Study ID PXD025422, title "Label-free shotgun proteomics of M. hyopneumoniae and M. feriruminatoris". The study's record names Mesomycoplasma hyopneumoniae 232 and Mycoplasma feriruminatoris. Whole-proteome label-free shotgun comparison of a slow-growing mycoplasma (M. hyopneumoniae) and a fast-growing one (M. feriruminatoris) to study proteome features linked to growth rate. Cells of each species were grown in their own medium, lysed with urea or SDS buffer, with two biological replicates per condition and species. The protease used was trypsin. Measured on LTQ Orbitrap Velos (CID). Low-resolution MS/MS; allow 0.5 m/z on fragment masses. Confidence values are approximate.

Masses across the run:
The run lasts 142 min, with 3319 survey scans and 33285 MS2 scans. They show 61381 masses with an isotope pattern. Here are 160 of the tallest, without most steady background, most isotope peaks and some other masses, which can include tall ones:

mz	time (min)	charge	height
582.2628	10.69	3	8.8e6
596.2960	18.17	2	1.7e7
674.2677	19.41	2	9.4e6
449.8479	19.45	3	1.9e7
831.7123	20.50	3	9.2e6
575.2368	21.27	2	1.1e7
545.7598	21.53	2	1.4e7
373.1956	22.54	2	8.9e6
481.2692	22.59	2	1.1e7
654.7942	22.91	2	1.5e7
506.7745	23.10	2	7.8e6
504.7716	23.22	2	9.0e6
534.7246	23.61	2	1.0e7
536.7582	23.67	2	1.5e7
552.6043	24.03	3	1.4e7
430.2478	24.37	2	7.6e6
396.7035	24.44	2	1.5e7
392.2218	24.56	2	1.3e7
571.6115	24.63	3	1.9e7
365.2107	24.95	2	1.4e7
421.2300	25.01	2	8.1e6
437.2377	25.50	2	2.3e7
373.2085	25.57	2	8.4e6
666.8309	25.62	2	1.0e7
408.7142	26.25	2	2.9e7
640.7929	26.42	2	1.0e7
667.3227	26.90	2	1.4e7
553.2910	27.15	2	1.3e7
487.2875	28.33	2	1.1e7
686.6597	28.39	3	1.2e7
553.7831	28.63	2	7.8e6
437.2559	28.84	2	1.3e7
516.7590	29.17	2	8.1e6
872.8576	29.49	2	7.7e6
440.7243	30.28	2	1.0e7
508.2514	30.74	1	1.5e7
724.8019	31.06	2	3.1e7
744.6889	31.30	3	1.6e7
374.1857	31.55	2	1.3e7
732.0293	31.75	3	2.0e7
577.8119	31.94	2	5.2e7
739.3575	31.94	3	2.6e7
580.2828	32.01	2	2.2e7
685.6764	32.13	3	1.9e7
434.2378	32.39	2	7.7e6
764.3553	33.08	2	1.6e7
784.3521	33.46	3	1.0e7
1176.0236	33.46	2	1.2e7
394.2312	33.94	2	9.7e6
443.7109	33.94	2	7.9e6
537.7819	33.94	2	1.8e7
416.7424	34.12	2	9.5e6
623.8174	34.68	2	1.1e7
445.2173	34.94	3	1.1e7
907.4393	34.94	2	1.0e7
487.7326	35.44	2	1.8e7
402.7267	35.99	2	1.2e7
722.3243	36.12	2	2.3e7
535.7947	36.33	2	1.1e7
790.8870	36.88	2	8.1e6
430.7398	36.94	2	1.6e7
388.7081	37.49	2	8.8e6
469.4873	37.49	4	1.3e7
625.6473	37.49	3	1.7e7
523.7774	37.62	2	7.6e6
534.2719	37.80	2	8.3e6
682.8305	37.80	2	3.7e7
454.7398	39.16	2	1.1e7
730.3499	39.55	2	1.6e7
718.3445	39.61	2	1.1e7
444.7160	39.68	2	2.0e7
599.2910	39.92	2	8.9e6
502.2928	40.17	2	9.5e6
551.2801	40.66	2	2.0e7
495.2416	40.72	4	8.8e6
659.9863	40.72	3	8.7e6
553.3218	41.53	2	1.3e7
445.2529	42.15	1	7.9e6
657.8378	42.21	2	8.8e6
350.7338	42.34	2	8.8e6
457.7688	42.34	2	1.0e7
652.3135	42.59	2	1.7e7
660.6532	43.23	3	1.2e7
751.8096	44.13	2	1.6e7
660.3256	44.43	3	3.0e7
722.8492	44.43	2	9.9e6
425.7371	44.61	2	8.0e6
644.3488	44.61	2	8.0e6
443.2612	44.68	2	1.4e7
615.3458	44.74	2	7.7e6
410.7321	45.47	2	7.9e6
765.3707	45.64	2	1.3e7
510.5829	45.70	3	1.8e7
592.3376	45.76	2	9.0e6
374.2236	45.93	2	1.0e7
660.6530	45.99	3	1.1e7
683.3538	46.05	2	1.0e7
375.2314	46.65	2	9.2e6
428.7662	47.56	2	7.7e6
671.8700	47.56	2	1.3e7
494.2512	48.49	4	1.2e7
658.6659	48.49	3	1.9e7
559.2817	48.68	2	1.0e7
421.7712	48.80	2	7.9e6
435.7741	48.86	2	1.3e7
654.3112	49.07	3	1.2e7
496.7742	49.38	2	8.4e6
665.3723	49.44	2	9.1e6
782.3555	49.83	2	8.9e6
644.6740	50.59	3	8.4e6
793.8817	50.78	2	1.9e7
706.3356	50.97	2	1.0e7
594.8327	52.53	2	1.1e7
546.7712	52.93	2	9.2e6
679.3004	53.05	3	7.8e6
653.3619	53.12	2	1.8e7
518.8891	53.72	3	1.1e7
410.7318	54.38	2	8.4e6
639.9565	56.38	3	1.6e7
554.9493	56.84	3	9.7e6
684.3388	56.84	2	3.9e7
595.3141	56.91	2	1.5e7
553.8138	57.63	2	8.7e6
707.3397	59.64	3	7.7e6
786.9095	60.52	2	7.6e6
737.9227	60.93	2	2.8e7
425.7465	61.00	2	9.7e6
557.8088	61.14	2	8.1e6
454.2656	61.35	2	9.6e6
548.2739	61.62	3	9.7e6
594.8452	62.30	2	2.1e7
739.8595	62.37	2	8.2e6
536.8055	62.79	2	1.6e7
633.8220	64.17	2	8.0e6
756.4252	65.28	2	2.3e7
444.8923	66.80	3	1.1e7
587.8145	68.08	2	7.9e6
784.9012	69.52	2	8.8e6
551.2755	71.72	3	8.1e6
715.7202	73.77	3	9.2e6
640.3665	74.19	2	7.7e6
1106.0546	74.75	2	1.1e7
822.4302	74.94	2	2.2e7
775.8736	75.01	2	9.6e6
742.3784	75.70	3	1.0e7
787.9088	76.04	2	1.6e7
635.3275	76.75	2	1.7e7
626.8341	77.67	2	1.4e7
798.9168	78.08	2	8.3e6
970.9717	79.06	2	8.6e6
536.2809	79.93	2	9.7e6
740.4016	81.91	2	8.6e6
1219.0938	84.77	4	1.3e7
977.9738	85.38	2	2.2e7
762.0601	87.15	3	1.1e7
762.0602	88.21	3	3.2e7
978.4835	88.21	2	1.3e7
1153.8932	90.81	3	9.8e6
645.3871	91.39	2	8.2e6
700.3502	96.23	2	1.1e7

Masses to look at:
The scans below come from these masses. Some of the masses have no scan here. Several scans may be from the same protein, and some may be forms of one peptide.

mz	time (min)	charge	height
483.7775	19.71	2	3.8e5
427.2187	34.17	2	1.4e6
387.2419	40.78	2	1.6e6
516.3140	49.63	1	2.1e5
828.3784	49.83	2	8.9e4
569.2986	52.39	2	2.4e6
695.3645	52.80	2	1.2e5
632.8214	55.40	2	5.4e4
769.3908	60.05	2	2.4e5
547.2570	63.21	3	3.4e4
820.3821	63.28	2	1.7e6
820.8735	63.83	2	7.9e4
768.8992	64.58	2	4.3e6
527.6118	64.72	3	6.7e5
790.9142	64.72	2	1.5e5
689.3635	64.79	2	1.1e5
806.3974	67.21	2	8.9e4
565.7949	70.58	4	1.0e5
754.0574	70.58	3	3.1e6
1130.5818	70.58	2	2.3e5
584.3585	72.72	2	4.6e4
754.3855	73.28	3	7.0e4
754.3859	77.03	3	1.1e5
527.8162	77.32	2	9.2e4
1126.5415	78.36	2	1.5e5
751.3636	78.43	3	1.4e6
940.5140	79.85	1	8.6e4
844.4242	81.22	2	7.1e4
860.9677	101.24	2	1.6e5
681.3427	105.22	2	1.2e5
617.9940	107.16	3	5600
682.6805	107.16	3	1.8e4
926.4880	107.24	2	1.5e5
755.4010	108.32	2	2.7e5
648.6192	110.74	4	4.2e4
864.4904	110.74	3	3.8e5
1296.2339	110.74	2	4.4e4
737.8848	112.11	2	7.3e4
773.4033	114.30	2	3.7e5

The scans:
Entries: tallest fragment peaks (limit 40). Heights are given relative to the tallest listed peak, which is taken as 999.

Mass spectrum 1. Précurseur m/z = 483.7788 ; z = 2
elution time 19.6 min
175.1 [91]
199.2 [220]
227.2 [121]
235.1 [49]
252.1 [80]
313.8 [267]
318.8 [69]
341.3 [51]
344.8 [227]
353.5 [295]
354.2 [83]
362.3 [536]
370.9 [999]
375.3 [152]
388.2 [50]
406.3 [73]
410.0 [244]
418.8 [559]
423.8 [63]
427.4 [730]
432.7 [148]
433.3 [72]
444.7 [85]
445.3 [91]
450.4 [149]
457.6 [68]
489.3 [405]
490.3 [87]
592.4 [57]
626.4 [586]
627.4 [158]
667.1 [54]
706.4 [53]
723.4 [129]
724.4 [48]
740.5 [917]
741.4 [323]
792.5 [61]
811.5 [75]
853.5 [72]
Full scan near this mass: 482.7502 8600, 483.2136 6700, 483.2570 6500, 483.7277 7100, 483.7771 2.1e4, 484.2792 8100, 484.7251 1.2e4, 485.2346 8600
Labelled peaks:
175.1  y1 +R
375.3  y3 +TV
489.3  y4 +N
626.4  y5 +H
313.8  y5^2+
740.5  y6 +N
370.9  y6^2+
853.5  y7 +L
427.4  y7^2+
227.2  b2 +IL
341.3  b3 +N
592.4  b5 +HN
792.5  b7 +TV
723.4  y6-17
199.2  a2
450.4  a4
490.3  y4 isotope
627.4  y5 isotope
724.4  y6-17 isotope
741.4  y6 isotope
Candidate: ILNHNTVR [99%]

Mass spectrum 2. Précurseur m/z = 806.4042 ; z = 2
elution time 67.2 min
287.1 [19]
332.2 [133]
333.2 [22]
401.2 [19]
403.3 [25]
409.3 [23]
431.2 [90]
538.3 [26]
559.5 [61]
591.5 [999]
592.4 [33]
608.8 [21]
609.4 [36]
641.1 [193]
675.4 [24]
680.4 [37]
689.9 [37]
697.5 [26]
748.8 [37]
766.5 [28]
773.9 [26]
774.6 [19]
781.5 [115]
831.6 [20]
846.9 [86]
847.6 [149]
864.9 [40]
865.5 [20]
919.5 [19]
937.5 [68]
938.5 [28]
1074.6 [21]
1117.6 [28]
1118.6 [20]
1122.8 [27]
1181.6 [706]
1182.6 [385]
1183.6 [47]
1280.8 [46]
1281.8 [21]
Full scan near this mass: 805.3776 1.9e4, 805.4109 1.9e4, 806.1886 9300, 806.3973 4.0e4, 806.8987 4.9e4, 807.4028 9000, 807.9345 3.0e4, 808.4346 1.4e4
Labelled peaks:
409.3  y3 +YAR
538.3  y4 +E
609.4  y5 +A
680.4  y6 +A
781.5  y7 +T
937.5  y9 +GV
1181.6  y11 +PM(+15.99)
591.5  y11^2+
1280.8  y12 +V
641.1  y12^2+
697.5  y13^2+ +I
332.2  b3 +SMI
431.2  b4 +V
675.4  b6 +PM(+15.99)
831.6  b8 +GV
1074.6  b11 +TAA
919.5  y9-18
403.3  a4
938.5  y9 isotope
1182.6  y11 isotope
1281.8  y12 isotope
Candidate: SMIVPM(+15.99)GVTAAEYAR [90%]

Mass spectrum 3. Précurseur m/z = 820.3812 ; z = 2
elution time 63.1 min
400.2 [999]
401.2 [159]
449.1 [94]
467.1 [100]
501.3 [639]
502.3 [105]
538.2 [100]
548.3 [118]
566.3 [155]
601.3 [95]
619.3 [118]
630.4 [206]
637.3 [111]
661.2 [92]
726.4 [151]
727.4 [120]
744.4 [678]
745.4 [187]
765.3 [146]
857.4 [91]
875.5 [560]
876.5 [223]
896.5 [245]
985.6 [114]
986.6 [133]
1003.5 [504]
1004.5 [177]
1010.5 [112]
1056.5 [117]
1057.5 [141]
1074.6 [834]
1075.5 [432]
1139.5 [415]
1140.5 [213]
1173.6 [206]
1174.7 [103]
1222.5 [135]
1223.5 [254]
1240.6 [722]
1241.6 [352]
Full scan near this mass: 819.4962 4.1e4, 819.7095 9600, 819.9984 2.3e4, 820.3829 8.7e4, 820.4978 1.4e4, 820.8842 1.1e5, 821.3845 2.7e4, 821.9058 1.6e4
Labelled peaks:
400.2  y4
501.3  y5 +T
630.4  y6 +E
744.4  y7 +N
875.5  y8 +M
1003.5  y9 +Q
1074.6  y10 +A
1173.6  y11 +V
467.1  b4
566.3  b5 +V
637.3  b6 +A
765.3  b7 +Q
896.5  b8 +M
1010.5  b9 +N
1139.5  b10 +E
1240.6  b11 +T
857.4  y8-18
1056.5  y10-18
1057.5  y10-17
548.3  b5-18
619.3  b6-18
1222.5  b11-18
1223.5  b11-17
538.2  a5 or y10^2+
726.4  y7-18 or y13^2+
401.2  y4 isotope
745.4  y7 isotope
876.5  y8 isotope
1004.5  y9 isotope
1075.5  y10 isotope
1140.5  b10 isotope
1174.7  y11 isotope
1241.6  b11 isotope
Candidate: STMFVAQMNETPGAR [99%]

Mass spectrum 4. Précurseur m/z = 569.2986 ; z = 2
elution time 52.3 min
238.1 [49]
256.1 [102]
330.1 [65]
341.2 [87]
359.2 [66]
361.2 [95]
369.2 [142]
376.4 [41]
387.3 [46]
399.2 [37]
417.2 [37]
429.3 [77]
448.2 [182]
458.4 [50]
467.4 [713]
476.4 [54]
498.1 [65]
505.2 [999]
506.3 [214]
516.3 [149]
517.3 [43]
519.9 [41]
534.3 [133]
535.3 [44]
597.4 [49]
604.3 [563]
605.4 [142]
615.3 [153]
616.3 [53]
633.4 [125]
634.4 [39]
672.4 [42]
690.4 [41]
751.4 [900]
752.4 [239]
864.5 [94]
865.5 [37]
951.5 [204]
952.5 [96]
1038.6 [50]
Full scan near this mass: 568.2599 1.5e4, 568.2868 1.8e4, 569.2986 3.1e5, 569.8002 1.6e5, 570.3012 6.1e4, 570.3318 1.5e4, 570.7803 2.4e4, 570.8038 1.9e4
Labelled peaks:
361.2  y3 +GER
448.2  y4 +S
505.2  y5 +G
604.3  y6 +V
751.4  y7 +F
376.4  y7^2+
864.5  y8 +I
951.5  y9 +S
476.4  y9^2+
1038.6  y10 +S
519.9  y10^2+
387.3  b4
534.3  b5 +F
633.4  b6 +V
690.4  b7 +G
467.4  y9-18^2+
256.1  b3-18
369.2  b4-18
516.3  b5-18
615.3  b6-18
672.4  b7-18
359.2  a4
506.3  y5 isotope
517.3  b5-18 isotope
535.3  b5 isotope
605.4  y6 isotope
616.3  b6-18 isotope
634.4  b6 isotope
752.4  y7 isotope
865.5  y8 isotope
952.5  y9 isotope
Candidate: VSSIFVGSGER [99%]

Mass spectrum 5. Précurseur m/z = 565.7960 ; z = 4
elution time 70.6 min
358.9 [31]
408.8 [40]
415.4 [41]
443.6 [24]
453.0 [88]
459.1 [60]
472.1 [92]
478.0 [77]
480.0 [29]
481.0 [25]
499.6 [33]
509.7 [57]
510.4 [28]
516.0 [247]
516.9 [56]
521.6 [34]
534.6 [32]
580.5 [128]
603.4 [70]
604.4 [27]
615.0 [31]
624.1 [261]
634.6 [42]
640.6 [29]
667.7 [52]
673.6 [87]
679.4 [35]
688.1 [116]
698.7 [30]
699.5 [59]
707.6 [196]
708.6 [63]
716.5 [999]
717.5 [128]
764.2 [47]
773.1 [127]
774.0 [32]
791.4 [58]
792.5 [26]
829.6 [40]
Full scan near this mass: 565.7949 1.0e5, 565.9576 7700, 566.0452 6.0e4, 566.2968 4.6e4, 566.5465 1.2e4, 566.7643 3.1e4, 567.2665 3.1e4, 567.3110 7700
Labelled peaks:
580.5  y9^2+
624.1  y10^2+ +S
688.1  y11^2+ +Q
773.1  y13^2+ +LG
516.0  y13^3+
673.6  y17^3+
603.4  b5
707.6  y12-18^2+
699.5  b6-17
716.5  b6 or y12^2+
604.4  b5 isotope
Candidate: NQVFNILGQSQNTPQYRPR [99%]

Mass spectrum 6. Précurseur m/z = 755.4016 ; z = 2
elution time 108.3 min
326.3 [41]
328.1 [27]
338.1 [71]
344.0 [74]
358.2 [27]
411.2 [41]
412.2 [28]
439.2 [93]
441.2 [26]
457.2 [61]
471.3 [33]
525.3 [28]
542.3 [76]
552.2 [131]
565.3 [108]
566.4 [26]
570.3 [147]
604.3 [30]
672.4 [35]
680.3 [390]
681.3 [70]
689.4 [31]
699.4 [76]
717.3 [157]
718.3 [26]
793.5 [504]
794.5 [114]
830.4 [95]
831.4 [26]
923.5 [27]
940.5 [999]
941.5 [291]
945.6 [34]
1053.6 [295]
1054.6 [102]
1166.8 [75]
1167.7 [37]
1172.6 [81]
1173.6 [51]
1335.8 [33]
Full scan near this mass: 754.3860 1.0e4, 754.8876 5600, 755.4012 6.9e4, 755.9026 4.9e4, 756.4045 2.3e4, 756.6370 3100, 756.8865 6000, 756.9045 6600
Labelled peaks:
338.1  y2 +YR
565.3  y4 +NI
680.3  y5 +D
793.5  y6 +I
940.5  y7 +F
1053.6  y8 +L
1166.8  y9 +L
344.0  b3 +EDV
457.2  b4 +L
570.3  b5 +L
717.3  b6 +F
830.4  b7 +I
945.6  b8 +D
1172.6  b10 +NI
1335.8  b11 +Y
923.5  y7-17
326.3  b3-18
439.2  b4-18
552.2  b5-18
699.4  b6-18
542.3  a5
689.4  a6
566.4  y4 isotope
681.3  y5 isotope
718.3  b6 isotope
794.5  y6 isotope
831.4  b7 isotope
941.5  y7 isotope
1054.6  y8 isotope
1167.7  y9 isotope
1173.6  b10 isotope
Candidate: EDVLLFIDNIYR [99%]

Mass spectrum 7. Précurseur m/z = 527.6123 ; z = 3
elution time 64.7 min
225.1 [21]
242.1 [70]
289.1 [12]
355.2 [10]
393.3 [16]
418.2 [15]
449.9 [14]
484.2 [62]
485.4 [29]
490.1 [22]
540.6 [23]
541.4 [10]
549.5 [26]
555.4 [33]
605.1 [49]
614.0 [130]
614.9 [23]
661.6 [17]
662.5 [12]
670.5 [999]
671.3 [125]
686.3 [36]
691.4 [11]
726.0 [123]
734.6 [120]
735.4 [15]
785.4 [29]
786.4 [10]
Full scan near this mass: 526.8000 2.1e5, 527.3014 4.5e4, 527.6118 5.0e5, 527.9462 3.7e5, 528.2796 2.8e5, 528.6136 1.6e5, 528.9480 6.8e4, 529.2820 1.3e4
Labelled peaks:
555.4  y4
686.3  y5 +M
785.4  y6 +V
549.5  y9^2+ +QAL
614.0  y10^2+ +E
670.5  y11^2+ +L
734.6  y12^2+ +Q
490.1  y12^3+
242.1  b2 +IQ
355.2  b3 +L
726.0  y12-17^2+
225.1  b2-17
786.4  y6 isotope
Candidate: IQLEQALVMHENR [99%]

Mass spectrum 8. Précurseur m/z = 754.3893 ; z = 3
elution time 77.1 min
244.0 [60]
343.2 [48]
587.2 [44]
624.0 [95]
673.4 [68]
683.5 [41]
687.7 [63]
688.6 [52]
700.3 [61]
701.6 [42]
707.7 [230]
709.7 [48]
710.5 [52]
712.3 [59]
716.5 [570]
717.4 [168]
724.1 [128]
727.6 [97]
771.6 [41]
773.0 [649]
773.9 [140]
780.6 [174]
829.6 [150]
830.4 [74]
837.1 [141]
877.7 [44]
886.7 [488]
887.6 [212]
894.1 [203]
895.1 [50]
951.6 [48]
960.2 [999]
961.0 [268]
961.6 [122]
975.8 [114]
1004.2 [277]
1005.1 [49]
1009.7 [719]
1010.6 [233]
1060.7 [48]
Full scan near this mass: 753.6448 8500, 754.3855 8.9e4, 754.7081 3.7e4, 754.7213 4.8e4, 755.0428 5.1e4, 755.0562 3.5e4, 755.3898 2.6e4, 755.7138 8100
Labelled peaks:
624.0  y10^2+
716.5  y12^2+ +GQ
773.0  y13^2+ +L
829.6  y14^2+ +I
886.7  y15^2+ +N
960.2  y16^2+ +F
1009.7  y17^2+ +V
244.0  b2 +N(+0.98)Q
343.2  b3 +V
707.7  y12-18^2+
877.7  y15-18^2+
587.2  b5-17
700.3  b6-17
Candidate: N(+0.98)QVFNILGQSQNTPQYRPR [60%]; alternatively NQ(+0.98)VFNILGQSQNTPQYRPR [25%]
The site of the modification is ambiguous.

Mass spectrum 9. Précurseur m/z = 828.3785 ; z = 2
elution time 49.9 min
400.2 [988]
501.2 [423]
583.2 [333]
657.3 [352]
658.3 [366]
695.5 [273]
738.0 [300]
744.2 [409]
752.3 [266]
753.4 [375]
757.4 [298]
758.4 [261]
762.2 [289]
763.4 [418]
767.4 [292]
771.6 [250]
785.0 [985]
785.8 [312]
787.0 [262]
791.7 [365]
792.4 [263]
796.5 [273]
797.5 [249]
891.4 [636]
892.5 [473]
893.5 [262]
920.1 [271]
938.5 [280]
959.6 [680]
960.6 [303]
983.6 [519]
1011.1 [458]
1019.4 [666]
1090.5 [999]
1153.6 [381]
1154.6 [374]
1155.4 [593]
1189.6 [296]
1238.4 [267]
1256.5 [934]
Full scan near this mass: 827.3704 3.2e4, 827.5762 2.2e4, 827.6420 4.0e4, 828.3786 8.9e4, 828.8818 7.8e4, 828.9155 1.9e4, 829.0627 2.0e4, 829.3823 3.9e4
Relative to scan 3, the neutral mass is about 15.99 Da heavier. Shared peaks include scan 3's y4, y5 and y7. Shifted by that mass: scan 3's b10 to 1155.4, b11 to 1256.5, y8 to 891.4, y9 to 1019.4, y10 to 1090.5.
Labelled peaks:
400.2  y4
501.2  y5 +T
744.2  y7 +NE
891.4  y8 +M(+15.99)
1019.4  y9 +Q
1090.5  y10 +A
1189.6  y11 +V
785.0  y14^2+ +TMF
1155.4  b10
1256.5  b11 +T
1238.4  b11-18
Candidate: STMFVAQM(+15.99)NETPGAR [99%]

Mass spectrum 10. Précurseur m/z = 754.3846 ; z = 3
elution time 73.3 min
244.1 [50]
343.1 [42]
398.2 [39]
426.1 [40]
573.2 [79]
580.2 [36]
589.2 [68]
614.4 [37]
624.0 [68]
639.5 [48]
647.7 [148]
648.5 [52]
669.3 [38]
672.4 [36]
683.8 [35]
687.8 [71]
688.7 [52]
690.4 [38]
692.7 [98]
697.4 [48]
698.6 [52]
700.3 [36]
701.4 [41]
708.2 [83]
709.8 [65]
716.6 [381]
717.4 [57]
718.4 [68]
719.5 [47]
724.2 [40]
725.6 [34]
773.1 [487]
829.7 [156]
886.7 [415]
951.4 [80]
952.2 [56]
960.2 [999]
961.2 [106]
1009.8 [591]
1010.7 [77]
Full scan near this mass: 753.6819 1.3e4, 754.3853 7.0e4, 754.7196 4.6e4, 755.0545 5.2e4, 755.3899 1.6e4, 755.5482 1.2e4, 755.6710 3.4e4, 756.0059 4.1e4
Compared with scan 5, the neutral mass is about 0.98 Da heavier. Recurring here: scan 5's y10^2+, y11^2+ and y13^2+.
Labelled peaks:
624.0  y10^2+
687.8  y11^2+ +Q
716.6  y12^2+ +G
773.1  y13^2+ +L
829.7  y14^2+ +I
886.7  y15^2+ +N
960.2  y16^2+ +F
1009.8  y17^2+ +V
244.1  b2 +N(+0.98)Q
343.1  b3 +V
701.4  y5-18
708.2  y12-17^2+
700.3  b6-17
Candidate: N(+0.98)QVFNILGQSQNTPQYRPR [65%]; alternatively NQ(+0.98)VFNILGQSQNTPQYRPR [30%]
The site of the modification is ambiguous.

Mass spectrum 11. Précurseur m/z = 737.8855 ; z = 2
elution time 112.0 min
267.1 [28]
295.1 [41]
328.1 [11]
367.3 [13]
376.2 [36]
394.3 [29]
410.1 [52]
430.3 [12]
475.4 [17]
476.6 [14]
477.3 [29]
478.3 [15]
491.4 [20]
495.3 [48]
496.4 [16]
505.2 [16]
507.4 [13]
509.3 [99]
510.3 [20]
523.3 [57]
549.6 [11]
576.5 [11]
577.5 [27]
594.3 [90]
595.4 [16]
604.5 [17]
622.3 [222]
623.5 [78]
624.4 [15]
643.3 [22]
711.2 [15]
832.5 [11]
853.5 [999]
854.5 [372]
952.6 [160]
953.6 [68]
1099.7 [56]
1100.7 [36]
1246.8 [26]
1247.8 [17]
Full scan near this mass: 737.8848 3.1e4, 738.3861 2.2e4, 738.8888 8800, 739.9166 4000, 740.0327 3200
Labelled peaks:
643.3  y5
853.5  y7 +PI
952.6  y8 +V
1099.7  y9 +F
1246.8  y10 +F
376.2  b3 +LDF
523.3  b4 +F
622.3  b5 +V
832.5  b7 +PI
495.3  a4
594.3  a5
623.5  b5 isotope
854.5  y7 isotope
953.6  y8 isotope
1100.7  y9 isotope
1247.8  y10 isotope
Candidate: LDFFVPIFEGYK [99%]

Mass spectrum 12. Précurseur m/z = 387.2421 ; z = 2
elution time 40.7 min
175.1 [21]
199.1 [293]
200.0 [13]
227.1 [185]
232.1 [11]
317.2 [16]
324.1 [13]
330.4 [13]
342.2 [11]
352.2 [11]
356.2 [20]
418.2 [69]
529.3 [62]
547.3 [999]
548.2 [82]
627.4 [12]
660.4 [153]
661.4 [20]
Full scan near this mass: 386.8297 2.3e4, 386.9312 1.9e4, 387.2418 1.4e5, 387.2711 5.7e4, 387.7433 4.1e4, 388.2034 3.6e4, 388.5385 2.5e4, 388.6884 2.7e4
Labelled peaks:
317.2  y3 +GIK
418.2  y4 +T
547.3  y5 +E
660.4  y6 +L
227.1  b2 +LL
356.2  b3 +E
529.3  y5-18
199.1  a2
548.2  y5 isotope
661.4  y6 isotope
Candidate: LLETGIK [95%]

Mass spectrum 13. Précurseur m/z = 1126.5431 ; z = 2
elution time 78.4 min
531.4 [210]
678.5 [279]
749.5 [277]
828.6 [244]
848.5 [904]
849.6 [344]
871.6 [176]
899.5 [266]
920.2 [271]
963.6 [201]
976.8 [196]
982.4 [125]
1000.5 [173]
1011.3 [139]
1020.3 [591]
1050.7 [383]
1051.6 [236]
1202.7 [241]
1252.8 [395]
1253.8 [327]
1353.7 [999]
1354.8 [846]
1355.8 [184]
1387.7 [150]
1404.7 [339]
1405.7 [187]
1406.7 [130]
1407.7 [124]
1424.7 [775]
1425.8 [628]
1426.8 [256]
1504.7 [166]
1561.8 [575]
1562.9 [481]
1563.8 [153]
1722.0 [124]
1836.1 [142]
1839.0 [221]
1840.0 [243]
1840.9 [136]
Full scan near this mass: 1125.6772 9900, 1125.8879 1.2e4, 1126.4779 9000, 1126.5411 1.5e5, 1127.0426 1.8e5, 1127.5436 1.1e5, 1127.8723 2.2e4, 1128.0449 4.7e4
Labelled peaks:
531.4  y4
678.5  y5 +F
749.5  y6 +A
848.5  y7 +V
963.6  y8 +D
1050.7  y9 +S
1252.8  y11 +MA
1353.7  y12 +T
1424.7  y13 +A
1561.8  y14 +H
1839.0  y17 +GGY
920.2  y17^2+
976.8  y18^2+ +I
1020.3  y19^2+ +S
828.6  b8
899.5  b9 +A
1000.5  b10 +T
1202.7  b12 +MA
1404.7  b14 +SD
1722.0  b17 +VAF
1011.3  y19-18^2+
1387.7  b14-17
871.6  a9
849.6  y7 isotope
1051.6  y9 isotope
1253.8  y11 isotope
1354.8  y12 isotope
1405.7  b14 isotope
1425.8  y13 isotope
1562.9  y14 isotope
1840.0  y17 isotope
Candidate: NVSIGGYHATMASDVAFIQDR [99%]

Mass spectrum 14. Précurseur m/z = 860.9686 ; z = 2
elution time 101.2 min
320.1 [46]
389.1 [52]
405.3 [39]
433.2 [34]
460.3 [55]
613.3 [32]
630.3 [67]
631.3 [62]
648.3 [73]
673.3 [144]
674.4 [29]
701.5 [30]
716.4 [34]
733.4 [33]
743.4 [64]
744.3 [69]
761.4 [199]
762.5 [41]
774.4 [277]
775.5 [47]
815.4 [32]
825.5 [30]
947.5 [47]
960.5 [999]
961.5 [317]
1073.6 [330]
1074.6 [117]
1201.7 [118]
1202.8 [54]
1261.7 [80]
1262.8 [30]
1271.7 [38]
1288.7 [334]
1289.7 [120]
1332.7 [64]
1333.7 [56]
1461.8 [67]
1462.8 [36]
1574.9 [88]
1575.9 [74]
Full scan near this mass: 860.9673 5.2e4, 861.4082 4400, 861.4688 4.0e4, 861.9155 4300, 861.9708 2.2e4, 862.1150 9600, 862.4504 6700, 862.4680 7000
Labelled peaks:
389.1  y3 +EIK
460.3  y4 +A
673.3  y6 +NV
774.4  y7 +T
960.5  y8 +W
1073.6  y9 +I
1201.7  y10 +Q
1288.7  y11 +S
701.5  y12^2+ +I
320.1  b3 +VGY
433.2  b4 +I
648.3  b6 +SQ
761.4  b7 +I
947.5  b8 +W
1261.7  b11 +TNV
1332.7  b12 +A
1461.8  b13 +E
1574.9  b14 +I
1271.7  y11-17
630.3  b6-18
743.4  b7-18
744.3  b7-17
405.3  a4
733.4  a7
674.4  y6 isotope
762.5  b7 isotope
775.5  y7 isotope
961.5  y8 isotope
1074.6  y9 isotope
1202.8  y10 isotope
1262.8  b11 isotope
1289.7  y11 isotope
1333.7  b12 isotope
1462.8  b13 isotope
1575.9  b14 isotope
Candidate: VGYISQIWTNVAEIK [99%]

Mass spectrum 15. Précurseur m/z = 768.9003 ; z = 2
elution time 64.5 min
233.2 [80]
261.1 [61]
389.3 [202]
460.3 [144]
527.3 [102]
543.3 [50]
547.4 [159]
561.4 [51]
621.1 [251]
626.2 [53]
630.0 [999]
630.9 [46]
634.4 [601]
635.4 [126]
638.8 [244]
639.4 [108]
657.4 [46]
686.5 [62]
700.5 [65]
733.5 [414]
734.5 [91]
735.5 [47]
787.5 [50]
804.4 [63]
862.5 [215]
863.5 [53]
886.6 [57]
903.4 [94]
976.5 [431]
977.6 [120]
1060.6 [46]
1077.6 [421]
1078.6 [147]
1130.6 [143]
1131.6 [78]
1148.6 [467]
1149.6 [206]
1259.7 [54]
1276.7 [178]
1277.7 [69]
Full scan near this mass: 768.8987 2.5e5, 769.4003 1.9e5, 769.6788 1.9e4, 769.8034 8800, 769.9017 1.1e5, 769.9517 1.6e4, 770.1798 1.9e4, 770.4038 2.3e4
Labelled peaks:
547.4  y5
634.4  y6 +S
733.5  y7 +V
862.5  y8 +E
976.5  y9 +N
1077.6  y10 +T
1148.6  y11 +A
1276.7  y12 +Q
638.8  y12^2+
261.1  b2 +FI
561.4  b5 +QAT
804.4  b7 +NE
903.4  b8 +V
1259.7  y12-17
630.0  y12-18^2+
686.5  y13-18^2+
543.3  b5-18
657.4  b6-18
787.5  b7-17
886.6  b8-17
233.2  a2
389.3  y3 or b3
460.3  b4 or y4
1130.6  b11-18 or y11-18
635.4  y6 isotope
734.5  y7 isotope
863.5  y8 isotope
977.6  y9 isotope
1078.6  y10 isotope
1149.6  y11 isotope
1277.7  y12 isotope
Candidate: FIQATNEVSSALEK [99%]

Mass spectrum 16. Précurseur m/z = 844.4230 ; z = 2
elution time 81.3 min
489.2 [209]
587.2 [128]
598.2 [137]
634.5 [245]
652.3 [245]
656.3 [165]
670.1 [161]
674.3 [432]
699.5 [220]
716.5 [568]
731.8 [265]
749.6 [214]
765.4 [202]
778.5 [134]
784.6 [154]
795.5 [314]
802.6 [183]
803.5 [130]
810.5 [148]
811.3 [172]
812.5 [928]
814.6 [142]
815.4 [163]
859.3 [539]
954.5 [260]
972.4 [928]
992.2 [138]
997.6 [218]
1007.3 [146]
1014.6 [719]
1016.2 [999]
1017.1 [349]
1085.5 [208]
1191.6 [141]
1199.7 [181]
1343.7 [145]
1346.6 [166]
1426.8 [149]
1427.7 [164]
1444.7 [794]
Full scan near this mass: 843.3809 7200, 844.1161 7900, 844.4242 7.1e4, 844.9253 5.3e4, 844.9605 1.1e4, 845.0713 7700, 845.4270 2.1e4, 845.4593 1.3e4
Labelled peaks:
587.2  y5
674.3  y6 +S
859.3  y8 +GQ
972.4  y9 +L
1085.5  y10 +I
1199.7  y11 +N
1346.6  y12 +F
489.2  b4
716.5  b6 +NI
1014.6  b9 +LGQ
1343.7  b12 +SQN
1444.7  b13 +T
656.3  y6-18
954.5  y9-18
1426.8  b13-18
1427.7  b13-17 or y13-18
Candidate: NQVFNILGQSQNTPQ [99%]

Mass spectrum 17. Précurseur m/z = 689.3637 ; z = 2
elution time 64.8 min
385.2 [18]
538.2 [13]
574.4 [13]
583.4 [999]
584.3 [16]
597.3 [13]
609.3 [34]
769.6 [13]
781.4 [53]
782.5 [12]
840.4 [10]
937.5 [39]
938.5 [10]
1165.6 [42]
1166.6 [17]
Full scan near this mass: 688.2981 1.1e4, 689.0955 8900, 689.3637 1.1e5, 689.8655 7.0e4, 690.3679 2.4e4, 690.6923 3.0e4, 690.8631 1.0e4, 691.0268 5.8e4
Against scan 2, this peptide measures about 234.08 Da lighter. Recurring here: scan 2's y4, y5, y7 and y9. Shifted by that mass: that scan's b8 to 597.3 (b6 here).
Labelled peaks:
538.2  y4
609.3  y5 +A
781.4  y7 +TA
937.5  y9 +GV
1165.6  y11 +PM
583.4  y11^2+
597.3  b6
782.5  y7 isotope
938.5  y9 isotope
1166.6  y11 isotope
Candidate: IVPMGVTAAEYAR [90%]

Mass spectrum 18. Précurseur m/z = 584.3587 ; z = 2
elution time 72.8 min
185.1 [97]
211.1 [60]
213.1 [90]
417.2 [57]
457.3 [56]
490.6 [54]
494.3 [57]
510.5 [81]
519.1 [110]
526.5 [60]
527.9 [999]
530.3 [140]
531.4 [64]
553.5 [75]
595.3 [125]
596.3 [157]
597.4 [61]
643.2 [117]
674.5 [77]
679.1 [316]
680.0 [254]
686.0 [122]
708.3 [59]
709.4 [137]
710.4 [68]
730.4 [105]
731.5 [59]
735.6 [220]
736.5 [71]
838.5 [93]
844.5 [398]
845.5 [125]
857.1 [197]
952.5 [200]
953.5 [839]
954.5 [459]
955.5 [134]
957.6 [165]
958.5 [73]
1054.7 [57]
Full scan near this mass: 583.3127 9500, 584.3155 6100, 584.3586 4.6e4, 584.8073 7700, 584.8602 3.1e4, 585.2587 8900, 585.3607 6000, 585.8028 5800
Labelled peaks:
417.2  y4
530.3  y5 +I
730.4  y7 +SI
844.5  y8 +N
957.6  y9 +I
1054.7  y10 +P
527.9  y10^2+
211.1  b2 +IP
531.4  y5 isotope
731.5  y7 isotope
845.5  y8 isotope
958.5  y9 isotope
Candidate: IPINSIINVGK [99%]

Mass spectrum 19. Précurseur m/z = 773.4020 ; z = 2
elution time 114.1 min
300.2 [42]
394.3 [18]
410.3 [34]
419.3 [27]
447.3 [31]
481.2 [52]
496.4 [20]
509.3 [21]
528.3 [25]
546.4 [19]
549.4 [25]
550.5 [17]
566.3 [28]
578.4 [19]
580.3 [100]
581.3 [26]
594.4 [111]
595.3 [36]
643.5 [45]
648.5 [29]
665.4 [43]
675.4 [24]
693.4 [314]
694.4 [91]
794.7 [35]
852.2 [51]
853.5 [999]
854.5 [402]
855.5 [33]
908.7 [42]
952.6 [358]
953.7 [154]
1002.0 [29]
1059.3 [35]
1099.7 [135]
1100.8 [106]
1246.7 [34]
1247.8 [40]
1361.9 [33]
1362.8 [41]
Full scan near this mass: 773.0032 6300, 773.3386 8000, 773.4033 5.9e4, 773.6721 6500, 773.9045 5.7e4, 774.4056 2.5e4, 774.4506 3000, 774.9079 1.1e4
Relative to scan 11, this peptide measures about 71.03 Da heavier. The peaks in common include scan 11's y5, y7, y8, y9 and y10. Shifted by that mass: that scan's b3 to 447.3 (b4 here), b4 to 594.4 (b5 here), b5 to 693.4 (b6 here).
Labelled peaks:
496.4  y4
643.5  y5 +F
853.5  y7 +PI
952.6  y8 +V
1099.7  y9 +F
1246.7  y10 +F
1361.9  y11 +D
300.2  b3 +ALD
447.3  b4 +F
594.4  b5 +F
693.4  b6 +V
675.4  b6-18
419.3  a4
566.3  a5
665.4  a6
595.3  b5 isotope
694.4  b6 isotope
854.5  y7 isotope
953.7  y8 isotope
1100.8  y9 isotope
Candidate: ALDFFVPIFEGYK [99%]

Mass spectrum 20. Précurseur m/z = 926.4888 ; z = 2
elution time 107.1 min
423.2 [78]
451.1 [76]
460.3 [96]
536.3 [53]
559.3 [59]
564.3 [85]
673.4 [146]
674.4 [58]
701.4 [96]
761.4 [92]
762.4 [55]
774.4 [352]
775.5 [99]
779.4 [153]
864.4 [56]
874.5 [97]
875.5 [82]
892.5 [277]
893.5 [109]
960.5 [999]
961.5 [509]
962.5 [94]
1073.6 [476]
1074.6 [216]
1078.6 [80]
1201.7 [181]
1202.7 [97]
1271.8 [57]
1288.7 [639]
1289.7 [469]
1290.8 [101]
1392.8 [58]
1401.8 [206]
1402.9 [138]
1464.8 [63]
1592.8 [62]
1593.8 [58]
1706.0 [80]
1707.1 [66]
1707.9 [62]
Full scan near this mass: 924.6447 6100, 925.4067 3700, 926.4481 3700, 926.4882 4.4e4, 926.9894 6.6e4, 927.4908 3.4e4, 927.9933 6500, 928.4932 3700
Compared with scan 14, the neutral mass is about 131.04 Da heavier. Shared peaks include scan 14's y4, y6, y7, y8, y9, y10, y11 and y12^2+. Moved by the same mass: that scan's b3 to 451.1 (b4 here), b4 to 564.3 (b5 here), b6 to 779.4 (b7 here), b7 to 892.5 (b8 here), b8 to 1078.6 (b9 here).
Labelled peaks:
460.3  y4
559.3  y5 +V
673.4  y6 +N
774.4  y7 +T
960.5  y8 +W
1073.6  y9 +I
1201.7  y10 +Q
1288.7  y11 +S
1401.8  y12 +I
701.4  y12^2+
451.1  b4
564.3  b5 +I
779.4  b7 +SQ
892.5  b8 +I
1078.6  b9 +W
1392.8  b12 +TNV
1592.8  b14 +AE
1706.0  b15 +I
1271.8  y11-17
761.4  b7-18
874.5  b8-18
423.2  a4
536.3  a5
864.4  a8
674.4  y6 isotope
775.5  y7 isotope
893.5  b8 isotope
961.5  y8 isotope
1074.6  y9 isotope
1202.7  y10 isotope
1289.7  y11 isotope
1402.9  y12 isotope
1593.8  b14 isotope
1707.1  b15 isotope
Candidate: MVGYISQIWTNVAEIK [99%]

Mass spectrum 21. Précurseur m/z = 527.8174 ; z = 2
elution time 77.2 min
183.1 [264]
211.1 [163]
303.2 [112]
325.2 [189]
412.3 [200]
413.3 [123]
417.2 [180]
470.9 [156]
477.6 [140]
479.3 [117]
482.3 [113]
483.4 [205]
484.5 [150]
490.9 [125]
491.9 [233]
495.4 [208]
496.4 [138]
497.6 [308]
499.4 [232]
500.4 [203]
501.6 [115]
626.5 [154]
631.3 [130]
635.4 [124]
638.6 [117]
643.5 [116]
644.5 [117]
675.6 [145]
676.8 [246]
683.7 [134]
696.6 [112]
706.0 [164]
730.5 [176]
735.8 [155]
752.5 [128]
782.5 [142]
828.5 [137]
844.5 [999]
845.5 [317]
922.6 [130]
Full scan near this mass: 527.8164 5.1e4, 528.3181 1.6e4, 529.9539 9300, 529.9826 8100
Compared with scan 18, the neutral mass is about 113.08 Da lighter. Recurring here: that scan's y4, y7 and y8.
Labelled peaks:
303.2  y3 +VGK
417.2  y4 +N
643.5  y6 +II
730.5  y7 +S
844.5  y8 +N
479.3  y9^2+ +I
211.1  b2 +PI
325.2  b3 +N
412.3  b4 +S
752.5  b7 +IIN
183.1  a2
845.5  y8 isotope
Candidate: PINSIINVGK [99%]

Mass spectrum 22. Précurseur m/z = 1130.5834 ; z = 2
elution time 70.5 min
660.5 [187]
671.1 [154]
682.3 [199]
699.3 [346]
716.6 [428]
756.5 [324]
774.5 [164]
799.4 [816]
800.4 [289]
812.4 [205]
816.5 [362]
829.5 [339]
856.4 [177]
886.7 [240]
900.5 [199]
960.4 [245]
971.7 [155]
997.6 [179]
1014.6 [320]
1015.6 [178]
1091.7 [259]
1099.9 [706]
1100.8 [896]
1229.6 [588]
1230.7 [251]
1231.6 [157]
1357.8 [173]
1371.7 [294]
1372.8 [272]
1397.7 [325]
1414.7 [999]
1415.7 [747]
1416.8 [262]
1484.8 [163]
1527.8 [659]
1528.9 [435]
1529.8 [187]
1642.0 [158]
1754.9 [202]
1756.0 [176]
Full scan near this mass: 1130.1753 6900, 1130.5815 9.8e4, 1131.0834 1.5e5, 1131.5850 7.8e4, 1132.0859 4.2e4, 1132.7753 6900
Labelled peaks:
816.5  y6
960.4  y16^2+
829.5  b7
1014.6  b9 +GQ
1229.6  b11 +SQ
900.5  y7-17
1357.8  y11-17
1754.9  y15-17
699.3  b6-17
812.4  b7-17
997.6  b9-17
716.6  b6 or y12^2+
886.7  b8 or y15^2+
1015.6  b9 isotope
1230.7  b11 isotope
1756.0  y15-17 isotope
Candidate: NQVFNILGQSQNTPQYRPR [90%]

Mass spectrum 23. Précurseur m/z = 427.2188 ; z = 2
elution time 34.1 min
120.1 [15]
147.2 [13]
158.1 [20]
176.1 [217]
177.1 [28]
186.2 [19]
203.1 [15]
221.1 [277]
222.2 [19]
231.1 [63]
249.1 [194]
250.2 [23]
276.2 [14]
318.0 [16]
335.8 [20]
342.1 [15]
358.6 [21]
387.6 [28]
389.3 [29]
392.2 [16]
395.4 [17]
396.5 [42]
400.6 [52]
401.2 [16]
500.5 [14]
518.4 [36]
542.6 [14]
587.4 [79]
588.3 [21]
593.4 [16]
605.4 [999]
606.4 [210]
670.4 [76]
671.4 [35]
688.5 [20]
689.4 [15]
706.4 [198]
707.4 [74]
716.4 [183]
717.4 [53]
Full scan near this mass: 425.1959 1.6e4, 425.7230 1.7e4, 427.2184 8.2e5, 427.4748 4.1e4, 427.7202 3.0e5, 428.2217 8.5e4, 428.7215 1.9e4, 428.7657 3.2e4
Labelled peaks:
147.2  y1 +K
276.2  y2 +E
389.3  y3 +L
518.4  y4 +E
605.4  y5 +S
706.4  y6 +T
249.1  b2 +FT
707.4  b6
587.4  y5-18
231.1  b2-18
221.1  a2
606.4  y5 isotope
Candidate: FTSELEK [99%]

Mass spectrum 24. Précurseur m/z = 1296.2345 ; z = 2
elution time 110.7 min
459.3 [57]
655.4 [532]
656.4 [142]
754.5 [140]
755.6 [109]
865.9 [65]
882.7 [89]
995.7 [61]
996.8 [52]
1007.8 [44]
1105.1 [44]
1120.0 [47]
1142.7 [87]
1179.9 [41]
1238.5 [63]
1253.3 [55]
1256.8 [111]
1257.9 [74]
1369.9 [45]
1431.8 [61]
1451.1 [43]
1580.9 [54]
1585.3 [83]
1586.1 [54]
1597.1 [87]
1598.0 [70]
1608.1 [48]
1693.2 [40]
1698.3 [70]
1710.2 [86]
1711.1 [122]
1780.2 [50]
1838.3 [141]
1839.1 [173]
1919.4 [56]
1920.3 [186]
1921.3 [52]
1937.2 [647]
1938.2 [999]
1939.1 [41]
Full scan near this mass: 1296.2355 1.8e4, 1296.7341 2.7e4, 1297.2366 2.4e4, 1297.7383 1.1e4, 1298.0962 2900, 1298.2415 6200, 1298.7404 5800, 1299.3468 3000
Labelled peaks:
459.3  y5
655.4  y7 +PV
754.5  y8 +V
882.7  y9 +Q
995.7  y10 +L
1142.7  y11 +F
1256.8  y12 +N
1369.9  y13 +L
1585.3  y15 +NT
1698.3  y16 +I
1007.8  b11
1597.1  b16
1710.2  b17 +L
1838.3  b18 +Q
1937.2  b19 +V
1780.2  y17-17
1431.8  b15-18
1693.2  b17-17
1919.4  b19-18
1920.3  b19-17
656.4  y7 isotope
1257.9  y12 isotope
1586.1  y15 isotope
1598.0  b16 isotope
1839.1  b18 isotope
1921.3  b19-17 isotope
Candidate: AAPIAVGSQVINTLNFLQVPVGPSAK [90%]

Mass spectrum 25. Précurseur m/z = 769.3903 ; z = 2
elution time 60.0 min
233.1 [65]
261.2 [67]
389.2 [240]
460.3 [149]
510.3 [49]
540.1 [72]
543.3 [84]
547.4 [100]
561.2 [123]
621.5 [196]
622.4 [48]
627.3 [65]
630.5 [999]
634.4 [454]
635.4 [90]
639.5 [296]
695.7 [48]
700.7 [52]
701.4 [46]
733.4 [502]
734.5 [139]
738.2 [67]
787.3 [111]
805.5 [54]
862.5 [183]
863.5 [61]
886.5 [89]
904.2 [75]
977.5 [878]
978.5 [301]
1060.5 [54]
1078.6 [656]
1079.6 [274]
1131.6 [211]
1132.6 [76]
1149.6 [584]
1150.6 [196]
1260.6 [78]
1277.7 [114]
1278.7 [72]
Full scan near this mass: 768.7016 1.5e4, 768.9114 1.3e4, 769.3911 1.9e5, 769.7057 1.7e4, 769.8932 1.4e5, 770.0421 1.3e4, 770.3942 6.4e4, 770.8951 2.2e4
Relative to scan 15, the neutral mass is about 0.98 Da heavier. Shared peaks include scan 15's b2, b5, y5, y6, y7 and y8.
Labelled peaks:
547.4  y5
634.4  y6 +S
733.4  y7 +V
862.5  y8 +E
977.5  y9 +N(+0.98)
1078.6  y10 +T
1149.6  y11 +A
1277.7  y12 +Q
639.5  y12^2+
261.2  b2 +FI
561.2  b5 +QAT
805.5  b7 +N(+0.98)E
1260.6  y12-17
630.5  y12-18^2+
543.3  b5-18
787.3  b7-18
886.5  b8-18
233.1  a2
389.2  y3 or b3
460.3  y4 or b4
1131.6  b11-18 or y11-18
635.4  y6 isotope
734.5  y7 isotope
863.5  y8 isotope
978.5  y9 isotope
1079.6  y10 isotope
1150.6  y11 isotope
1278.7  y12 isotope
Candidate: FIQATN(+0.98)EVSSALEK [98%]

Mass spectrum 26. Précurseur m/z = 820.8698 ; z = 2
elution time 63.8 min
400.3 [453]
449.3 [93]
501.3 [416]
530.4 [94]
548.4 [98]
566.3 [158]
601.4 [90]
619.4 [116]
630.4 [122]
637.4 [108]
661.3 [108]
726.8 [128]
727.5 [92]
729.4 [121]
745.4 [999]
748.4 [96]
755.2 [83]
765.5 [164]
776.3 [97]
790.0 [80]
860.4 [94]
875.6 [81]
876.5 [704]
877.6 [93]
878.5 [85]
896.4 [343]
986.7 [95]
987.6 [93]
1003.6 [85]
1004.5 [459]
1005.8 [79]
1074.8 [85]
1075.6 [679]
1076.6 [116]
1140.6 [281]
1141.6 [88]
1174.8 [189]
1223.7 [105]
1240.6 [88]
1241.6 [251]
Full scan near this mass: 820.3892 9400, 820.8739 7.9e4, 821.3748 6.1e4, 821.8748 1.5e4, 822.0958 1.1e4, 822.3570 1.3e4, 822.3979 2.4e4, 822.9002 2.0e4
Against scan 3, the neutral mass is about 0.98 Da heavier. Recurring here: that scan's b5, b6, b7, b8, y4, y5 and y6.
Labelled peaks:
400.3  y4
501.3  y5 +T
630.4  y6 +E
745.4  y7 +N(+0.98)
876.5  y8 +M
1004.5  y9 +Q
1075.6  y10 +A
1174.8  y11 +V
566.3  b5
637.4  b6 +A
765.5  b7 +Q
896.4  b8 +M
1140.6  b10 +N(+0.98)E
1241.6  b11 +T
449.3  b4-18
548.4  b5-18
619.4  b6-18
748.4  b7-17
1223.7  b11-18
877.6  y8 isotope
1076.6  y10 isotope
1141.6  b10 isotope
Candidate: STMFVAQMN(+0.98)ETPGAR [99%]

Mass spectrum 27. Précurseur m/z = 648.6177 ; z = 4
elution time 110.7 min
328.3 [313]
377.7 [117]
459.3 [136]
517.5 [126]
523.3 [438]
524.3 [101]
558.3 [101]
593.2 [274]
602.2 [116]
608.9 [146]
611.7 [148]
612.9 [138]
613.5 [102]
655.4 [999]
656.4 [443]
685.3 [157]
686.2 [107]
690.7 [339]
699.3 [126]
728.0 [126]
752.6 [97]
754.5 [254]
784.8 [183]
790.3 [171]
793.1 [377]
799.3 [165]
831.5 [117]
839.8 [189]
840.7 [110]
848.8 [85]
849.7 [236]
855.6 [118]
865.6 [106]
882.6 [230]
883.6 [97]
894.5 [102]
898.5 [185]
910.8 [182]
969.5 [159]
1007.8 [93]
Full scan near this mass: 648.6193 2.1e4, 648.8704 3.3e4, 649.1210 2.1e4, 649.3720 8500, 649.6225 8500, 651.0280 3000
The same neutral mass as scan 24, at another charge and at about the same time. Recurring here: that scan's b11, y5, y7, y8 and y9.
Labelled peaks:
459.3  y5
558.3  y6 +V
655.4  y7 +P
328.3  y7^2+
754.5  y8 +V
882.6  y9 +Q
793.1  y15^2+
849.7  y16^2+ +I
523.3  b6
894.5  b10
1007.8  b11 +I
799.3  b16^2+
855.6  b17^2+ +L
865.6  y9-17
910.8  b18-18^2+
524.3  b6 isotope
656.4  y7 isotope
883.6  y9 isotope
Candidate: AAPIAVGSQVINTLNFLQVPVGPSAK [90%]

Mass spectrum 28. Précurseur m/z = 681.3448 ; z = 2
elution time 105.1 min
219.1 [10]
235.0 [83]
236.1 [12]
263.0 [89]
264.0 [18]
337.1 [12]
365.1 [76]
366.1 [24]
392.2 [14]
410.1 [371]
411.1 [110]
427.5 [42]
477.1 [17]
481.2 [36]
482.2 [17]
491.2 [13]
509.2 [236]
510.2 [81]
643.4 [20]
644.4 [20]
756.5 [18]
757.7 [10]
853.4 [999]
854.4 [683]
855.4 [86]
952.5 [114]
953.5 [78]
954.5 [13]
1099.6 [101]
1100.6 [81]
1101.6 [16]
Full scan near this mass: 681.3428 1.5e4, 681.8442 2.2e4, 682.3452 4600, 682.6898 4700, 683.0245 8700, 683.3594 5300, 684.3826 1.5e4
Relative to scan 11, this peptide measures about 113.08 Da lighter. The peaks in common include scan 11's y7, y8 and y9. Shifted by that mass: that scan's b3 to 263.0 (b2 here), b4 to 410.1 (b3 here), b5 to 509.2 (b4 here).
Labelled peaks:
853.4  y7
427.5  y7^2+
952.5  y8 +V
1099.6  y9 +F
263.0  b2 +DF
410.1  b3 +F
509.2  b4 +V
491.2  b4-18
235.0  a2
481.2  a4
411.1  b3 isotope
510.2  b4 isotope
854.4  y7 isotope
953.5  y8 isotope
1100.6  y9 isotope
Candidate: DFFVPIFEGYK [99%]

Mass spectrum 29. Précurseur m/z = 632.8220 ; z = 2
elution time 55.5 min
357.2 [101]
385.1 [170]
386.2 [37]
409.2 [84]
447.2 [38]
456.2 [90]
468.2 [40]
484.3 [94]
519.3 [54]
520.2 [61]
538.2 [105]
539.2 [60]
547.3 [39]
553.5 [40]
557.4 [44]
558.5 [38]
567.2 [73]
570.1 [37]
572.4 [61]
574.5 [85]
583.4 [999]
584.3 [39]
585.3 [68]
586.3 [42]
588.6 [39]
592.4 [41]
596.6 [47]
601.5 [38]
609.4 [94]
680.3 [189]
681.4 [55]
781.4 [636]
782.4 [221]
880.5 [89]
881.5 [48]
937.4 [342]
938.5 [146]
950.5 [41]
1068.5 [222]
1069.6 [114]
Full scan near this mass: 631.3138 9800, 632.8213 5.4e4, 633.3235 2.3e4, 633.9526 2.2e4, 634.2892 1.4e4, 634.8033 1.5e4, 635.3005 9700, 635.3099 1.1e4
Compared with scan 17, the neutral mass is about 113.08 Da lighter. Shared peaks include that scan's y4, y5, y7, y9 and y11^2+. Shifted by that mass: that scan's b6 to 484.3 (b5 here).
Labelled peaks:
409.2  y3 +YAR
538.2  y4 +E
609.4  y5 +A
680.3  y6 +A
781.4  y7 +T
880.5  y8 +V
937.4  y9 +G
1068.5  y10 +M
583.4  y11^2+ +P
385.1  b4
484.3  b5 +V
585.3  b6 +T
520.2  y4-18
357.2  a4
456.2  a5
557.4  a6
386.2  b4 isotope
681.4  y6 isotope
782.4  y7 isotope
881.5  y8 isotope
938.5  y9 isotope
1069.6  y10 isotope
Candidate: VPMGVTAAEYAR [99%]

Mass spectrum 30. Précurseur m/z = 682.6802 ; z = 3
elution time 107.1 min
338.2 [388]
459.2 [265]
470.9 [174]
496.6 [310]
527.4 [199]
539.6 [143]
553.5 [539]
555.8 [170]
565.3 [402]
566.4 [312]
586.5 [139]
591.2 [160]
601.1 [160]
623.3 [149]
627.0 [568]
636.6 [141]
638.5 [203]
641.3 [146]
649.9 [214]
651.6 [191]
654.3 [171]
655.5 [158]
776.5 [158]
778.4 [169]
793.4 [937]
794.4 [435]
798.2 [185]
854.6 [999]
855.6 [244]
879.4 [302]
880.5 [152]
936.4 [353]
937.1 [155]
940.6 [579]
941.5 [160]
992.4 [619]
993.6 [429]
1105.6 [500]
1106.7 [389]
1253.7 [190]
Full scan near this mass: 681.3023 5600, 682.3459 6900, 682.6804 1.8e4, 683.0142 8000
Labelled peaks:
338.2  y2 +YR
565.3  y4 +NI
793.4  y6 +ID
940.6  y7 +F
470.9  y7^2+
527.4  y8^2+ +L
879.4  b7
992.4  b8 +L
496.6  b8^2+
1105.6  b9 +L
553.5  b9^2+
627.0  b10^2+ +F
798.2  b13^2+ +IDN
854.6  b14^2+ +I
936.4  b15^2+ +Y
776.5  y6-17
794.4  y6 isotope
880.5  b7 isotope
941.5  y7 isotope
993.6  b8 isotope
1106.7  b9 isotope
Candidate: DYEKEDVLLFIDNIYR selected as M+1 [99%]

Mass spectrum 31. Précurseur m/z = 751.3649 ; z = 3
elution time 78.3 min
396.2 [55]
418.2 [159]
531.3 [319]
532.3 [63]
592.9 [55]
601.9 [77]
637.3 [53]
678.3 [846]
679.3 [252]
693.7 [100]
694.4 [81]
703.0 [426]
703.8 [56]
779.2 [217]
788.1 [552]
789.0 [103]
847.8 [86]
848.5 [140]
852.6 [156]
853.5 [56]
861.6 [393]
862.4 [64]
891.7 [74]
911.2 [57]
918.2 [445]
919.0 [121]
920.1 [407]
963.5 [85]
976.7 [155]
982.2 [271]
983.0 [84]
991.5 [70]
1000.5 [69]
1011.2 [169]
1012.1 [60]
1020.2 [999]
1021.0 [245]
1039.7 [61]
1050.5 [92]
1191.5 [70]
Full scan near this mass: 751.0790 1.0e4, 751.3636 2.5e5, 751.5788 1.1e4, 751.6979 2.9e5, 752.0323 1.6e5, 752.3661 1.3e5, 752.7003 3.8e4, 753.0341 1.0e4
Same neutral mass as scan 13, in a different charge state and at about the same time. The peaks in common include scan 13's y4, y5, y7, y8, y9, y17^2+, y18^2+ and y19^2+.
Labelled peaks:
418.2  y3 +QDR
531.3  y4 +I
678.3  y5 +F
848.5  y7 +VA
963.5  y8 +D
1050.5  y9 +S
891.7  y16^2+
920.1  y17^2+ +G
976.7  y18^2+ +I
1020.2  y19^2+ +S
1000.5  b10
601.9  b12^2+ +MA
703.0  b14^2+ +SD
788.1  b16^2+ +VA
861.6  b17^2+ +F
918.2  b18^2+ +I
982.2  b19^2+ +Q
1039.7  b20^2+ +D
396.2  b4-18
592.9  b12-18^2+
693.7  b14-18^2+
852.6  b17-18^2+
532.3  y4 isotope
679.3  y5 isotope
Candidate: NVSIGGYHATMASDVAFIQDR [99%]

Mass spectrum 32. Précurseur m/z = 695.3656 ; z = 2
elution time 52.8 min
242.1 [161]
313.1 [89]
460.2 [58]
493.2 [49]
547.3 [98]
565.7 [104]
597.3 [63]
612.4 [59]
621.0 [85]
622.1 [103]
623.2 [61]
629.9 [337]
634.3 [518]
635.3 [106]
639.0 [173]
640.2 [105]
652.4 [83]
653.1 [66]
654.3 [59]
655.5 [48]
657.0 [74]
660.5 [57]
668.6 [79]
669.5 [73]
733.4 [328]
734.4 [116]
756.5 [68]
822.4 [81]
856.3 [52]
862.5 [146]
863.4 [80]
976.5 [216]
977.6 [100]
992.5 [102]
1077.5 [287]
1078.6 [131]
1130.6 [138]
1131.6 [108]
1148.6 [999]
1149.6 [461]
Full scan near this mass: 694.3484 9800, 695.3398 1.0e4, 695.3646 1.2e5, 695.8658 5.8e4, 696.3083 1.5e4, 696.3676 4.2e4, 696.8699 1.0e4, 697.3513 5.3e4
Relative to scan 15, this peptide measures about 147.07 Da lighter. Recurring here: that scan's y5, y6, y7, y8, y9, y10, y11 and y12^2+. Moved by the same mass: that scan's b8 to 756.5 (b7 here).
Labelled peaks:
460.2  y4
547.3  y5 +S
634.3  y6 +S
733.4  y7 +V
862.5  y8 +E
976.5  y9 +N
1077.5  y10 +T
1148.6  y11 +A
639.0  y12^2+ +Q
242.1  b2 +IQ
313.1  b3 +A
756.5  b7
1130.6  y11-18
629.9  y12-18^2+
635.3  y6 isotope
734.4  y7 isotope
863.4  y8 isotope
977.6  y9 isotope
1078.6  y10 isotope
1149.6  y11 isotope
Candidate: IQATNEVSSALEK [99%]

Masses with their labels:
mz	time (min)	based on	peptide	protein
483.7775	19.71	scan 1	ILNHNTVR	F0F1 ATP synthase subunit beta (A0ABD4SXH8)
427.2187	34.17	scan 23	FTSELEK	F0F1 ATP synthase subunit beta (A0ABD4SXH8)
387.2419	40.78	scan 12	LLETGIK	F0F1 ATP synthase subunit beta (A0ABD4SXH8)
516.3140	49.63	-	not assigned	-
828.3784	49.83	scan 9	STMFVAQM(+15.99)NETPGAR	F0F1 ATP synthase subunit beta (A0ABD4SXH8)
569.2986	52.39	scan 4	VSSIFVGSGER	F0F1 ATP synthase subunit beta (A0ABD4SXH8)
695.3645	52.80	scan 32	IQATNEVSSALEK	F0F1 ATP synthase subunit beta (A0ABD4SXH8)
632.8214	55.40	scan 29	VPMGVTAAEYAR	F0F1 ATP synthase subunit beta (A0ABD4SXH8)
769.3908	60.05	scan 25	FIQATN(+0.98)EVSSALEK	F0F1 ATP synthase subunit beta (A0ABD4SXH8)
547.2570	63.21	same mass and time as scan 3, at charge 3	STMFVAQMNETPGAR	F0F1 ATP synthase subunit beta (A0ABD4SXH8)
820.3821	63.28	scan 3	STMFVAQMNETPGAR	F0F1 ATP synthase subunit beta (A0ABD4SXH8)
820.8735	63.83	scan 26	STMFVAQMN(+0.98)ETPGAR	F0F1 ATP synthase subunit beta (A0ABD4SXH8)
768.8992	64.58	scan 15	FIQATNEVSSALEK	F0F1 ATP synthase subunit beta (A0ABD4SXH8)
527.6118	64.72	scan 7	IQLEQALVMHENR	F0F1 ATP synthase subunit beta (A0ABD4SXH8)
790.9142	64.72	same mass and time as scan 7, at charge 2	IQLEQALVMHENR	F0F1 ATP synthase subunit beta (A0ABD4SXH8)
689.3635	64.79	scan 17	IVPMGVTAAEYAR	F0F1 ATP synthase subunit beta (A0ABD4SXH8)
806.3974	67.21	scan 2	SMIVPM(+15.99)GVTAAEYAR	F0F1 ATP synthase subunit beta (A0ABD4SXH8)
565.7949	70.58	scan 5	NQVFNILGQSQNTPQYRPR	F0F1 ATP synthase subunit beta (A0ABD4SXH8)
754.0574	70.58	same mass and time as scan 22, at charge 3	NQVFNILGQSQNTPQYRPR	F0F1 ATP synthase subunit beta (A0ABD4SXH8)
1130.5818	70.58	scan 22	NQVFNILGQSQNTPQYRPR	F0F1 ATP synthase subunit beta (A0ABD4SXH8)
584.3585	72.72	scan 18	IPINSIINVGK	F0F1 ATP synthase subunit beta (A0ABD4SXH8)
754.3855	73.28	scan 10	N(+0.98)QVFNILGQSQNTPQYRPR (site uncertain)	F0F1 ATP synthase subunit beta (A0ABD4SXH8)
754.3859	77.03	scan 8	N(+0.98)QVFNILGQSQNTPQYRPR (site uncertain)	F0F1 ATP synthase subunit beta (A0ABD4SXH8)
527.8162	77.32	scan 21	PINSIINVGK	F0F1 ATP synthase subunit beta (A0ABD4SXH8)
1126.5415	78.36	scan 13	NVSIGGYHATMASDVAFIQDR	F0F1 ATP synthase subunit beta (A0ABD4SXH8)
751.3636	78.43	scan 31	NVSIGGYHATMASDVAFIQDR	F0F1 ATP synthase subunit beta (A0ABD4SXH8)
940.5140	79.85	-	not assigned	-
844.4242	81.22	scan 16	NQVFNILGQSQNTPQ	F0F1 ATP synthase subunit beta (A0ABD4SXH8)
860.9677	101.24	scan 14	VGYISQIWTNVAEIK	F0F1 ATP synthase subunit beta (A0ABD4SXH8)
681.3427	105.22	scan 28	DFFVPIFEGYK	F0F1 ATP synthase subunit beta (A0ABD4SXH8)
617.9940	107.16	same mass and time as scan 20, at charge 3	MVGYISQIWTNVAEIK	F0F1 ATP synthase subunit beta (A0ABD4SXH8)
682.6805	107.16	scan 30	DYEKEDVLLFIDNIYR selected as M+1	F0F1 ATP synthase subunit beta (A0ABD4SXH8)
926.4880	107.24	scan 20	MVGYISQIWTNVAEIK	F0F1 ATP synthase subunit beta (A0ABD4SXH8)
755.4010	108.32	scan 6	EDVLLFIDNIYR	F0F1 ATP synthase subunit beta (A0ABD4SXH8)
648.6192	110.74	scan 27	AAPIAVGSQVINTLNFLQVPVGPSAK	F0F1 ATP synthase subunit beta (A0ABD4SXH8)
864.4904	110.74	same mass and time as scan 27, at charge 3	AAPIAVGSQVINTLNFLQVPVGPSAK	F0F1 ATP synthase subunit beta (A0ABD4SXH8)
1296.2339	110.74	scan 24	AAPIAVGSQVINTLNFLQVPVGPSAK	F0F1 ATP synthase subunit beta (A0ABD4SXH8)
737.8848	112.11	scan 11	LDFFVPIFEGYK	F0F1 ATP synthase subunit beta (A0ABD4SXH8)
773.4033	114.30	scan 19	ALDFFVPIFEGYK	F0F1 ATP synthase subunit beta (A0ABD4SXH8)

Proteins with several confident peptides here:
- Scans 1, 2, 3, 4, 5, 6, 7, 8, 9, 10, 11, 12, 13, 14, 15, 16, 17, 18, 19, 20, 21, 22, 23, 24, 25, 26, 27, 28, 29, 30, 31 and 32: 24 peptides of F0F1 ATP synthase subunit beta (FEF30_02980, A0ABD4SXH8, Mesomycoplasma hyopneumoniae). These scans cover residues 1-36, 44-51, 58-102, 104-114, 123-142, 171-181 and 201-281 of its 457 residues.